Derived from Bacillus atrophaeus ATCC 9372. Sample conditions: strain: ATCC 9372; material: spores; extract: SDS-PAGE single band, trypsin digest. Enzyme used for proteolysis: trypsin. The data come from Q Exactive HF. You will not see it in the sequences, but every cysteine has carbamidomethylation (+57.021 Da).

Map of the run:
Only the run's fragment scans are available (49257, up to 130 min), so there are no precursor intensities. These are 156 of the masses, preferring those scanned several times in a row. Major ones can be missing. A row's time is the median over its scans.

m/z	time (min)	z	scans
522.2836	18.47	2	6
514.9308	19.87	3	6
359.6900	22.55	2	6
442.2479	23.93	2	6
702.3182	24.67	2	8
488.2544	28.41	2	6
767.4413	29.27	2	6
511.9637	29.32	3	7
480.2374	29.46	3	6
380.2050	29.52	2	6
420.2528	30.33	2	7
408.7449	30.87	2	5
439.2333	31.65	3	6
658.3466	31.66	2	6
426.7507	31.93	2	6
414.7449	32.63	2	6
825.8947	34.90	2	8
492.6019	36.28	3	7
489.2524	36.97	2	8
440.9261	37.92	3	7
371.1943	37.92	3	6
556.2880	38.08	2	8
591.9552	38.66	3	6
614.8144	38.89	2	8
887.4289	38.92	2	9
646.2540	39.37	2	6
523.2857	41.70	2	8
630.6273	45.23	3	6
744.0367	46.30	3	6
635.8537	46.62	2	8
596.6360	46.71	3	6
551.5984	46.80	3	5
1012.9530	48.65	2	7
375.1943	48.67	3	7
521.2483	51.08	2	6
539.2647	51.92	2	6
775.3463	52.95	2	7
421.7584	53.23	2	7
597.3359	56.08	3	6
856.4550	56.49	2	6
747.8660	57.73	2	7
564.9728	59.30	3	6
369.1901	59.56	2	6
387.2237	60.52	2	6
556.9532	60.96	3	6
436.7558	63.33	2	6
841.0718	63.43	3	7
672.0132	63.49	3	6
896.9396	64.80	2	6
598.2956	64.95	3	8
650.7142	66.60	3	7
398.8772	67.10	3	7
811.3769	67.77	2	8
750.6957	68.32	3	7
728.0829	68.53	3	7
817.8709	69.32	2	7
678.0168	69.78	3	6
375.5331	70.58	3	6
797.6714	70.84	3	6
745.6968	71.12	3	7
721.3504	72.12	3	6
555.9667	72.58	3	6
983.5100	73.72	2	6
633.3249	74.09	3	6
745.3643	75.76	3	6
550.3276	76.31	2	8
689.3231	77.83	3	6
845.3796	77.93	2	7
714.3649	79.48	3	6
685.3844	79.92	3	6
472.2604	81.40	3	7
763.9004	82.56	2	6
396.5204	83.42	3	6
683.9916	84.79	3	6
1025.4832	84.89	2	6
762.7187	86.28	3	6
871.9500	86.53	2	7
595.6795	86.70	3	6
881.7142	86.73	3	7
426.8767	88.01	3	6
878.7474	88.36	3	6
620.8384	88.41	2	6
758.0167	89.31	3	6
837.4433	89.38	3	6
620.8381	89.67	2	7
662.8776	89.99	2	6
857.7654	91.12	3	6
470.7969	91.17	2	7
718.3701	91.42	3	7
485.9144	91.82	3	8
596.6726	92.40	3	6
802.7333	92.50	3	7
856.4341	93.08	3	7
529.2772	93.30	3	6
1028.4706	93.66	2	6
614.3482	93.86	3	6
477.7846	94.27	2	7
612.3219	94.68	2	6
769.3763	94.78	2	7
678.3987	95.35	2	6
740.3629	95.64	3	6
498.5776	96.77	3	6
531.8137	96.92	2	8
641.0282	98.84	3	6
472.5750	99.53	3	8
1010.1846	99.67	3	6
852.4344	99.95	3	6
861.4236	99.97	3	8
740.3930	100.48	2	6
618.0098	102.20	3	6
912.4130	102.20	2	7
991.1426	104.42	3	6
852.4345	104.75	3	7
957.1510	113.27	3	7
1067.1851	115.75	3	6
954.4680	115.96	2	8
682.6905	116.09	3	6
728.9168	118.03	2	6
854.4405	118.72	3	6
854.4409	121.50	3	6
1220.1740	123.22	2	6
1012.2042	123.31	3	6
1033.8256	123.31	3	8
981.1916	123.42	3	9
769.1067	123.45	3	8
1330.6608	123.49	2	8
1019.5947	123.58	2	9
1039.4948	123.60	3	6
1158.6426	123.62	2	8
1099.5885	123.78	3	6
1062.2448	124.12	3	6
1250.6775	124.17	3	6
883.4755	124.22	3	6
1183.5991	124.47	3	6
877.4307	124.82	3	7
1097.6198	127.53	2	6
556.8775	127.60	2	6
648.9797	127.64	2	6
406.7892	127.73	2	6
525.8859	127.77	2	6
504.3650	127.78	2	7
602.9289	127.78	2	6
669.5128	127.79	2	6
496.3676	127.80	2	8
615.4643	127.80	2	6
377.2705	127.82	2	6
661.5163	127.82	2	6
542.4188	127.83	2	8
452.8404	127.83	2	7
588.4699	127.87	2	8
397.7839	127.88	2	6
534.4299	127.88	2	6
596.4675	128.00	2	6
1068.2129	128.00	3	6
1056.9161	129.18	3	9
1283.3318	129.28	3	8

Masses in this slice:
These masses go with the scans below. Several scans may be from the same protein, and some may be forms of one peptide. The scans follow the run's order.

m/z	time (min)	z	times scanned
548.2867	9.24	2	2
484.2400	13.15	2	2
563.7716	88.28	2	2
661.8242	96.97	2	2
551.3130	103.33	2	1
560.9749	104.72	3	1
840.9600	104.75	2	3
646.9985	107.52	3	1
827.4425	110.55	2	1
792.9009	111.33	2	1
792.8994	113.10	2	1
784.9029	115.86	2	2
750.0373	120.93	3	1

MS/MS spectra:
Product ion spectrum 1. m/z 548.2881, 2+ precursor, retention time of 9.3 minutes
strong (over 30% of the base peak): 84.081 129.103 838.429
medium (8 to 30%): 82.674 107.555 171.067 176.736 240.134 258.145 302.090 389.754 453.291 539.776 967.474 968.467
Candidates: {"KEAESFKEK": "90%"}
Source protein: Phosphoenolpyruvate-protein phosphotransferase (BATR1942_04720, A0ABM5LVL8)
Explained peaks:
mz,ion
838.43,y7
967.47,y8 +E
258.15,b2 +KE
129.10,y1-H2O
240.13,b2-H2O
539.78,p-NH3(2+)
84.08,imm. K-NH3

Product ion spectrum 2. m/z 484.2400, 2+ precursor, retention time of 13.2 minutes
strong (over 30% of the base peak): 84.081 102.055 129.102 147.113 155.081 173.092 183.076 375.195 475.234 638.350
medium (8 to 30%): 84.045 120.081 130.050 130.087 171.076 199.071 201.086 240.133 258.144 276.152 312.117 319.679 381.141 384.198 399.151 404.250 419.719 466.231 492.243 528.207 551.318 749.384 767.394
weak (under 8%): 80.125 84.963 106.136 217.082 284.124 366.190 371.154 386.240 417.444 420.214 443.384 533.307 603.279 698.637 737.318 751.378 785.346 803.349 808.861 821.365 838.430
Candidates: {"EAESFKEK": "99%"}
Source protein: Phosphoenolpyruvate-protein phosphotransferase (BATR1942_04720, A0ABM5LVL8)
Explained peaks:
mz,ion
147.11,y1 +K
276.15,y2 +E
404.25,y3 +K
551.32,y4 +F
638.35,y5 +S
319.68,y5(2+)
767.39,y6 +E
384.20,y6(2+)
838.43,y7 +A
419.72,y7(2+)
201.09,b2 +EA
821.37,b7
129.10,y1-H2O
130.09,y1-NH3
258.14,y2-H2O
386.24,y3-H2O
533.31,y4-H2O
749.38,y6-H2O
375.20,y6-H2O(2+)
183.08,b2-H2O
312.12,b3-H2O
399.15,b4-H2O
803.35,b7-H2O
102.06,a1
173.09,a2
475.23,p-H2O(2+)
199.07,internal-ES-H2O
217.08,internal-ES
492.24,internal-ESFK
84.05,imm. E-H2O
84.08,imm. K-NH3
120.08,imm. F

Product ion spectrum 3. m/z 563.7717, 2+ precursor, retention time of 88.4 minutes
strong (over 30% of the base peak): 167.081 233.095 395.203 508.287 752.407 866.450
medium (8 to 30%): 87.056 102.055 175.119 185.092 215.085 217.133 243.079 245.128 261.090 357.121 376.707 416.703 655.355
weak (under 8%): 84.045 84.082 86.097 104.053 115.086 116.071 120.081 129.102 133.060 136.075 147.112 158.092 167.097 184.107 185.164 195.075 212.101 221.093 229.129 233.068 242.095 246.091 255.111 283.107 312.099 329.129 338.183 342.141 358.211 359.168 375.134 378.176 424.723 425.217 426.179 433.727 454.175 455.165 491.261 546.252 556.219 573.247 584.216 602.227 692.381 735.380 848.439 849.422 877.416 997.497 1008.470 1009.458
Candidates: {"EMNPFLGYR": "99%"}
Source protein: Phosphoenolpyruvate-protein phosphotransferase (BATR1942_04720, A0ABM5LVL8)
Explained peaks:
mz,ion
175.12,y1 +R
338.18,y2 +Y
395.20,y3 +G
508.29,y4 +L
655.36,y5 +F
752.41,y6 +P
376.71,y6(2+)
866.45,y7 +N
433.73,y7(2+)
997.50,y8 +M
261.09,b2 +EM
375.13,b3 +N
158.09,y1-NH3
378.18,y3-NH3
491.26,y4-NH3
735.38,y6-NH3
849.42,y7-NH3
425.22,y7-NH3(2+)
243.08,b2-H2O
357.12,b3-H2O
454.18,b4-H2O
602.23,b5-NH3
102.06,a1
233.10,a2
184.11,internal-NP-CO
212.10,internal-NP
217.13,internal-PF-CO
221.09,internal-GY
245.13,internal-PF
246.09,internal-MN
358.21,internal-PFL
359.17,internal-NPF
84.05,imm. E-H2O
86.10,imm. L/I
87.06,imm. N
104.05,imm. M
120.08,imm. F
136.08,imm. Y

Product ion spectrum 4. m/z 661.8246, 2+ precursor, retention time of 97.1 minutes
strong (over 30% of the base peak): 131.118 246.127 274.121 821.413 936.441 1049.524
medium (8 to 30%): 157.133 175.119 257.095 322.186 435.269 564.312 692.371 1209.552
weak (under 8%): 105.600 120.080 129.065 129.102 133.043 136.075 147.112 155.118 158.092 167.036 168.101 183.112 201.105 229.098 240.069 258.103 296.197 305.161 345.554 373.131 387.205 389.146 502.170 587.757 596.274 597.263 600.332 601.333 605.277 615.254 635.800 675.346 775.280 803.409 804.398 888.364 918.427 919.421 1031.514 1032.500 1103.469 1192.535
Candidates: {"LCLDEQEIFR": "99%"}
Source protein: Phosphoenolpyruvate-protein phosphotransferase (BATR1942_04720, A0ABM5LVL8)
Explained peaks:
mz,ion
175.12,y1 +R
322.19,y2 +F
435.27,y3 +I
564.31,y4 +E
692.37,y5 +Q
821.41,y6 +E
936.44,y7 +D
1049.52,y8 +L
1209.55,y9 +C
605.28,y9(2+)
274.12,b2 +LC
387.21,b3 +L
158.09,y1-NH3
305.16,y2-NH3
675.35,y5-NH3
803.41,y6-H2O
918.43,y7-H2O
919.42,y7-NH3
1031.51,y8-H2O
1032.50,y8-NH3
1192.54,y9-NH3
596.27,y9-H2O(2+)
246.13,a2
389.15,internal-CLD
120.08,imm. F
133.04,imm. C(cam)

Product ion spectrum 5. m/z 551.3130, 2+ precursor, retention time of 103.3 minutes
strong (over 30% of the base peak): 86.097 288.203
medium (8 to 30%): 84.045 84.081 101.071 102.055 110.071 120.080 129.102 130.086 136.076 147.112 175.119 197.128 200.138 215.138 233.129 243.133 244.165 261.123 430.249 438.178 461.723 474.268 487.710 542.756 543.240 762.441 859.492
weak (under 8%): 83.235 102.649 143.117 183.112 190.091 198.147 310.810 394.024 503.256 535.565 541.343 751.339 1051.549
Candidates: {"ELPYLELPK": "99%"}
Source protein: Phosphoenolpyruvate-protein phosphotransferase (BATR1942_04720, A0ABM5LVL8)
Explained peaks:
mz,ion
147.11,y1 +K
244.17,y2 +P
762.44,y6
859.49,y7 +P
430.25,y7(2+)
243.13,b2 +EL
503.26,b4 +PY
129.10,y1-H2O
130.09,y1-NH3
102.06,a1
215.14,a2
233.13,internal-PY-CO
261.12,internal-PY
84.05,imm. E-H2O
84.08,imm. K-NH3
86.10,imm. L/I
136.08,imm. Y

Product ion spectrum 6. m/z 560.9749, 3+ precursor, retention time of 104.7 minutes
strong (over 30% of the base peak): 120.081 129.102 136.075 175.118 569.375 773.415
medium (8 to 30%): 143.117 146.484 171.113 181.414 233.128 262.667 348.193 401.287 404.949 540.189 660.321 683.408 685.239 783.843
Candidates: {"VAYLYQPYNPAILR": "90%"}
Source protein: Phosphoenolpyruvate-protein phosphotransferase (BATR1942_04720, A0ABM5LVL8)
Explained peaks:
mz,ion
175.12,y1 +R
401.29,y3 +IL
569.38,y5 +PA
171.11,b2 +VA
143.12,a2
348.19,internal-AYL
136.08,imm. Y

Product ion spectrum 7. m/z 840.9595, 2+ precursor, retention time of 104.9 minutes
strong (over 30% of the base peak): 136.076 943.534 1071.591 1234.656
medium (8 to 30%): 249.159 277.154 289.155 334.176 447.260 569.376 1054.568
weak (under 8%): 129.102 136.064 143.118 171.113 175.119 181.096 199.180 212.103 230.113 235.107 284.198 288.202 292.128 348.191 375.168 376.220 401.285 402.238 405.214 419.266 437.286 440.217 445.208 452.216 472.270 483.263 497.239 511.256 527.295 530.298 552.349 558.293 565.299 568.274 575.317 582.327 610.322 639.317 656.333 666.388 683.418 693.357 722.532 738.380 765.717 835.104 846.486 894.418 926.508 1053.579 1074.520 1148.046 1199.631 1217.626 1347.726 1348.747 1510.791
The same neutral mass as scan 6, at another charge and at about the same time. The peaks in common include that scan's b2, y1, y3 and y5.
Candidates: {"VAYLYQPYNPAILR": "99%"}
Source protein: Phosphoenolpyruvate-protein phosphotransferase (BATR1942_04720, A0ABM5LVL8)
Explained peaks:
mz,ion
175.12,y1 +R
288.20,y2 +L
401.29,y3 +I
569.38,y5 +PA
683.42,y6 +N
846.49,y7 +Y
943.53,y8 +P
472.27,y8(2+)
1071.59,y9 +Q
1234.66,y10 +Y
1510.79,y12 +YL
171.11,b2 +VA
334.18,b3 +Y
447.26,b4 +L
610.32,b5 +Y
738.38,b6 +Q
552.35,y5-NH3
666.39,y6-NH3
926.51,y8-NH3
1054.57,y9-NH3
1217.63,y10-NH3
143.12,a2
419.27,a4
582.33,a5
212.10,internal-NP
235.11,internal-AY
249.16,internal-YL-CO
277.15,internal-YL
292.13,internal-YQ
348.19,internal-AYL
375.17,internal-PYN
405.21,internal-LYQ
440.22,internal-YLY
511.26,internal-AYLY
568.27,internal-YLYQ
136.08,imm. Y

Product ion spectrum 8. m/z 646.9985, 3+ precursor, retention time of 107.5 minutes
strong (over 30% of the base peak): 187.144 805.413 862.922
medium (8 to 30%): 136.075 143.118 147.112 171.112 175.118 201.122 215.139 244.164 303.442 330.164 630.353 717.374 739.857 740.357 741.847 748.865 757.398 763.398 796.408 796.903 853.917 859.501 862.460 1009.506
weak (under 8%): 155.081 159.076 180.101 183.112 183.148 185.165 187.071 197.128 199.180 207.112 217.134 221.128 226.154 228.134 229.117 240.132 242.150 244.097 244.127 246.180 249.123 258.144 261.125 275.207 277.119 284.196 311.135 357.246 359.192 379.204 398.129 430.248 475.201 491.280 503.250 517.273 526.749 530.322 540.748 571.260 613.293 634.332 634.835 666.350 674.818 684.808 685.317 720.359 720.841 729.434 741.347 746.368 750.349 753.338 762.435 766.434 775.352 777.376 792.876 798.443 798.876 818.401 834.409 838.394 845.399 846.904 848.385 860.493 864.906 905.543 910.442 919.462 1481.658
Against scan 5, this peptide measures about 837.36 Da heavier. Shared peaks include that scan's y1, y2, y6, y7 and y7(2+).
Candidates: {"TLDIGGDKELPYLELPK plus a potassium ion in place of a proton (+37.956 Da), site not determined": "90%"}
Source protein: Phosphoenolpyruvate-protein phosphotransferase (BATR1942_04720, A0ABM5LVL8)
Explained peaks:
mz,ion
147.11,y1 +K
244.16,y2 +P
357.25,y3 +L
762.44,y6 +YLE
859.50,y7 +P
430.25,y7(2+)
634.33,y10(2+) +KE(k)L
720.36,y12(2+) +GD
748.87,y13(2+) +G
805.41,y14(2+) +I
862.92,y15(2+) +D
919.46,y16(2+) +L
215.14,b2 +TL
330.16,b3 +D
540.75,b10(2+)
226.15,y2-H2O
739.86,y13-H2O(2+)
740.36,y13-NH3(2+)
796.41,y14-H2O(2+)
796.90,y14-NH3(2+)
853.92,y15-H2O(2+)
197.13,b2-H2O
475.20,b9-H2O(2+)
187.14,a2
143.12,internal-IG-CO
171.11,internal-IG
201.12,internal-LD-CO
228.13,internal-IGG
229.12,internal-LD
244.13,internal-DK
503.25,internal-PYLE
136.08,imm. Y
634.84,y10(2+) M+1

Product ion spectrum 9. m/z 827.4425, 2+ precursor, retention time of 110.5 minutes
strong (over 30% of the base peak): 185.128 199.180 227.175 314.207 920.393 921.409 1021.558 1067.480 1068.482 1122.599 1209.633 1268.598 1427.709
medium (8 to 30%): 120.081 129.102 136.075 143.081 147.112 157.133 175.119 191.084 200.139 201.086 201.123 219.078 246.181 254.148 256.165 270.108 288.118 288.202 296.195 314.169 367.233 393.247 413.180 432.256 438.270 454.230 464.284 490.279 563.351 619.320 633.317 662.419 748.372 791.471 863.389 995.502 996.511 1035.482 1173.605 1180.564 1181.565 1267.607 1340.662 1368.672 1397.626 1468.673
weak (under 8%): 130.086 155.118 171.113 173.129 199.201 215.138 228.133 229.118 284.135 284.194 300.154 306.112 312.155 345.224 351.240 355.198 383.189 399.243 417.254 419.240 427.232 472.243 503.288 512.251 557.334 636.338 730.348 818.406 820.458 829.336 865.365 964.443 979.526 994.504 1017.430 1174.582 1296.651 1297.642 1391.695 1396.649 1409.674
Candidates: {"ILSMSTTEEVVAFVK": "99%"}
Source protein: Phosphoenolpyruvate-protein phosphotransferase (BATR1942_04720, A0ABM5LVL8)
Explained peaks:
mz,ion
147.11,y1 +K
246.18,y2 +V
393.25,y3 +F
464.28,y4 +A
563.35,y5 +V
662.42,y6 +V
791.47,y7 +E
1021.56,y9 +TE
1122.60,y10 +T
1209.63,y11 +S
1340.66,y12 +M
1427.71,y13 +S
227.18,b2 +IL
314.21,b3 +S
633.32,b6 +MST
129.10,y1-H2O
130.09,y1-NH3
1409.67,y13-H2O
296.20,b3-H2O
427.23,b4-H2O
199.18,a2
306.11,internal-SMS
120.08,imm. F
Another precursor seems to contribute: ALAESIFGDEEAMIR, 2+, precursor 826.40. Ions: y1 175.12, b2 185.13, b3 256.17, y2 288.20, y3 419.24, y4 490.28, y5 619.32, y7 863.39, y9 1067.48, y10 1180.56

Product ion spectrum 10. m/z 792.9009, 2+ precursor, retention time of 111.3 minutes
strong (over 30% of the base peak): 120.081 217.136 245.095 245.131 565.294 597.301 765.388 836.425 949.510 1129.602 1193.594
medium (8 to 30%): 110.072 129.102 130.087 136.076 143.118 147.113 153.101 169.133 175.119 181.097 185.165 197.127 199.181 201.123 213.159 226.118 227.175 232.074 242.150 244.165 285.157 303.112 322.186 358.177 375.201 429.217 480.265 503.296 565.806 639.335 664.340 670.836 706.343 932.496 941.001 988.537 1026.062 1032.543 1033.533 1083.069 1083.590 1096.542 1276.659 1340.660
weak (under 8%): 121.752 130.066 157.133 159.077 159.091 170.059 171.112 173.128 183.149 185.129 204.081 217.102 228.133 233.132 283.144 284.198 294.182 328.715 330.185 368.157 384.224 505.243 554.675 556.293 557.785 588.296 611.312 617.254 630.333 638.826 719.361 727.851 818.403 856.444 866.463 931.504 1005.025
Candidates: {"IMFPM(ox)IATVNEFR": "99%"}
Source protein: Phosphoenolpyruvate-protein phosphotransferase (BATR1942_04720, A0ABM5LVL8)
Explained peaks:
mz,ion
175.12,y1 +R
322.19,y2 +F
664.34,y5 +VNE
765.39,y6 +T
836.43,y7 +A
949.51,y8 +I
1096.54,y9 +M(ox)
1193.59,y10 +P
597.30,y10(2+)
1340.66,y11 +F
670.84,y11(2+)
245.13,b2 +IM
931.50,y8-H2O
1032.54,y9-CH4SO
1129.60,y10-CH4SO
588.30,y10-H2O(2+)
1276.66,y11-CH4SO
217.14,a2
157.13,internal-IA-CO
173.13,internal-TV-CO
185.13,internal-IA
201.12,internal-TV
217.10,internal-PM(ox)-CO
245.10,internal-PM(ox)
358.18,internal-PM(ox)I
429.22,internal-PM(ox)IA
505.24,internal-FPM(ox)I
120.08,imm. F

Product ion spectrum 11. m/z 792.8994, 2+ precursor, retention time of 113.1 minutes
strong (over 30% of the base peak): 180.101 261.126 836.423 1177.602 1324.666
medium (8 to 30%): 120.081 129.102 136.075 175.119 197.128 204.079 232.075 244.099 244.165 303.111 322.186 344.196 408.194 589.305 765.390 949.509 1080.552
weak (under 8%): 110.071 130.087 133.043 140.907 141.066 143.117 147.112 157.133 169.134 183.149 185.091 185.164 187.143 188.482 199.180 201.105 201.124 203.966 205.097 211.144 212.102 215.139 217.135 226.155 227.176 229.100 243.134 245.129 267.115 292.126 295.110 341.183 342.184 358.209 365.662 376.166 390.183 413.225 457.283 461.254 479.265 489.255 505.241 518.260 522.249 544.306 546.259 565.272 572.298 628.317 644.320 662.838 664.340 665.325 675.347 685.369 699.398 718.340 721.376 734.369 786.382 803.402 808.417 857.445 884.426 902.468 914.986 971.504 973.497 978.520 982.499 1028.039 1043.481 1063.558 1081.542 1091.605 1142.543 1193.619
The same precursor as scan 10, but 2 min later. A modification may sit on another residue here, which would move the fragments between the two sites. Shared peaks include that scan's y1, y2, y5, y6, y7 and y8.
Candidates: {"IM(ox)FPMIATVNEFR": "99%"}
Source protein: Phosphoenolpyruvate-protein phosphotransferase (BATR1942_04720, A0ABM5LVL8)
Explained peaks:
mz,ion
175.12,y1 +R
322.19,y2 +F
565.27,y4 +NE
664.34,y5 +V
765.39,y6 +T
836.42,y7 +A
949.51,y8 +I
1080.55,y9 +M
1177.60,y10 +P
589.31,y10(2+)
1324.67,y11 +F
662.84,y11(2+)
261.13,b2 +IM(ox)
408.19,b3 +F
505.24,b4 +P
197.13,b2-CH4SO
344.20,b3-CH4SO
390.18,b3-H2O
685.37,b6-CH4SO
201.11,internal-PM-CO
201.12,internal-TV
217.14,internal-FP-CO
229.10,internal-PM
245.13,internal-FP
267.12,internal-M(ox)F-CO
295.11,internal-M(ox)F
342.18,internal-PMI
376.17,internal-FPM
489.26,internal-FPMI
120.08,imm. F

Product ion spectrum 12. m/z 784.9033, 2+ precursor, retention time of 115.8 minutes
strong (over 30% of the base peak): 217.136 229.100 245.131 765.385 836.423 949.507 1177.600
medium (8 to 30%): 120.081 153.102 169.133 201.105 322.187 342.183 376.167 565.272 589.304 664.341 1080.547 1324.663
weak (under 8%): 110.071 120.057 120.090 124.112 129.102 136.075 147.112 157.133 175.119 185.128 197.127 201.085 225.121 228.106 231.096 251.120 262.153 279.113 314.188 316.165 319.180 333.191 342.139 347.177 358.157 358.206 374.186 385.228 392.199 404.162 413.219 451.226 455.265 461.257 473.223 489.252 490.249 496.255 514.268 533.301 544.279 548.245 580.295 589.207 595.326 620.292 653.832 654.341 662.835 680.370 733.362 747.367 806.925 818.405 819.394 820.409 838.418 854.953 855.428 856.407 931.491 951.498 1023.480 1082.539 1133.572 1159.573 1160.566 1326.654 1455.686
Against scan 11, this peptide measures about 15.99 Da lighter. Shared peaks include that scan's y6, y7, y8, y9, y10, y10(2+), y11 and y11(2+). Shifted by that mass: that scan's b2 to 245.13, b3 to 392.20, b4 to 489.25.
Candidates: {"IMFPMIATVNEFR": "99%"}
Source protein: Phosphoenolpyruvate-protein phosphotransferase (BATR1942_04720, A0ABM5LVL8)
Explained peaks:
mz,ion
175.12,y1 +R
322.19,y2 +F
451.23,y3 +E
565.27,y4 +N
664.34,y5 +V
765.39,y6 +T
836.42,y7 +A
949.51,y8 +I
1080.55,y9 +M
1177.60,y10 +P
589.30,y10(2+)
1324.66,y11 +F
662.84,y11(2+)
245.13,b2 +IM
392.20,b3 +F
489.25,b4 +P
620.29,b5 +M
548.25,y4-NH3
818.41,y7-H2O
819.39,y7-NH3
931.49,y8-H2O
1160.57,y10-NH3
580.30,y10-H2O(2+)
653.83,y11-H2O(2+)
374.19,b3-H2O
217.14,a2
461.26,a4
157.13,internal-IA-CO
185.13,internal-IA
201.11,internal-PM-CO
229.10,internal-PM
251.12,internal-MF-CO
279.11,internal-MF
316.17,internal-MIA
342.18,internal-PMI
376.17,internal-MFP
413.22,internal-PMIA
514.27,internal-PMIAT
120.08,imm. F

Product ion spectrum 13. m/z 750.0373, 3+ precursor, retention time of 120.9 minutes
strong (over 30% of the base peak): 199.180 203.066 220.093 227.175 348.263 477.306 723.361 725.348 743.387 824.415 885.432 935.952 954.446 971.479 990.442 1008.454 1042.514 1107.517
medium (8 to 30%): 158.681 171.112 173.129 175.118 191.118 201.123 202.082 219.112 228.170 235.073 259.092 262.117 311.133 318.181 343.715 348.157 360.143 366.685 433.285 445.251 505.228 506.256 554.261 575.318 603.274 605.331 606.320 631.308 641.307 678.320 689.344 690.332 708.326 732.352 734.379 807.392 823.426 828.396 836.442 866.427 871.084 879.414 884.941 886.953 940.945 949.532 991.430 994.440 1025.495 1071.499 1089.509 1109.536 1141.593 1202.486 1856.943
Candidates: {"ILSM(ox)STTEEVVAFVKETFNS": "90%"}
Source protein: Phosphoenolpyruvate-protein phosphotransferase (BATR1942_04720, A0ABM5LVL8)
Explained peaks:
mz,ion
220.09,y2 +NS
725.35,y6
824.42,y7 +V
971.48,y8 +F
1042.51,y9 +A
1141.59,y10 +V
227.18,b2 +IL
879.41,b8
1008.45,b9 +E
1107.52,b10 +V
202.08,y2-H2O
203.07,y2-NH3
708.33,y6-NH3
807.39,y7-NH3
954.45,y8-NH3
1025.50,y9-NH3
885.43,y16-H2O(2+)
631.31,b6-H2O
732.35,b7-H2O
990.44,b9-H2O
1089.51,b10-H2O
199.18,a2
171.11,internal-VA
173.13,internal-LS-CO
191.12,internal-AF-CO
201.12,internal-LS
219.11,internal-AF
228.17,internal-VK
235.07,internal-SM(ox)
259.09,internal-EE
262.12,internal-FN
318.18,internal-VAF
348.16,internal-LSM(ox)
360.14,internal-TEE
Another precursor seems to contribute: QQAEIAMDEADVIIFMVNGR, 3+, precursor 750.70. Ions: y1 175.12, y4 445.25, y6 723.36, y7 836.44, y8 949.53

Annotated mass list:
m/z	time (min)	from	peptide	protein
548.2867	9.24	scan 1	KEAESFKEK	Phosphoenolpyruvate-protein phosphotransferase (A0ABM5LVL8)
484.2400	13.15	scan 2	EAESFKEK	Phosphoenolpyruvate-protein phosphotransferase (A0ABM5LVL8)
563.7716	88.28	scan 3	EMNPFLGYR	Phosphoenolpyruvate-protein phosphotransferase (A0ABM5LVL8)
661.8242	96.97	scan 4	LCLDEQEIFR	Phosphoenolpyruvate-protein phosphotransferase (A0ABM5LVL8)
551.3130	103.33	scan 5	ELPYLELPK	Phosphoenolpyruvate-protein phosphotransferase (A0ABM5LVL8)
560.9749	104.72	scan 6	VAYLYQPYNPAILR	Phosphoenolpyruvate-protein phosphotransferase (A0ABM5LVL8)
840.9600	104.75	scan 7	VAYLYQPYNPAILR	Phosphoenolpyruvate-protein phosphotransferase (A0ABM5LVL8)
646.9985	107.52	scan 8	TLDIGGDKELPYLELPK and a potassium ion in place of a proton (+37.956 Da), position not fixed by the fragments	Phosphoenolpyruvate-protein phosphotransferase (A0ABM5LVL8)
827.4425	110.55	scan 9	ILSMSTTEEVVAFVK	Phosphoenolpyruvate-protein phosphotransferase (A0ABM5LVL8)
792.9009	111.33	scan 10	IMFPM(ox)IATVNEFR	Phosphoenolpyruvate-protein phosphotransferase (A0ABM5LVL8)
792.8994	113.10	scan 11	IM(ox)FPMIATVNEFR	Phosphoenolpyruvate-protein phosphotransferase (A0ABM5LVL8)
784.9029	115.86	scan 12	IMFPMIATVNEFR	Phosphoenolpyruvate-protein phosphotransferase (A0ABM5LVL8)
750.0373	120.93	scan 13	ILSM(ox)STTEEVVAFVKETFNS	Phosphoenolpyruvate-protein phosphotransferase (A0ABM5LVL8)

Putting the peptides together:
- Scans 1, 2, 3, 4, 5, 6, 7, 8, 9, 10, 11, 12 and 13: 10 peptides of Phosphoenolpyruvate-protein phosphotransferase (BATR1942_04720, A0ABM5LVL8). These scans cover residues 333-358, 362-371, 388-400, 470-483 and 543-571 of its 571 residues.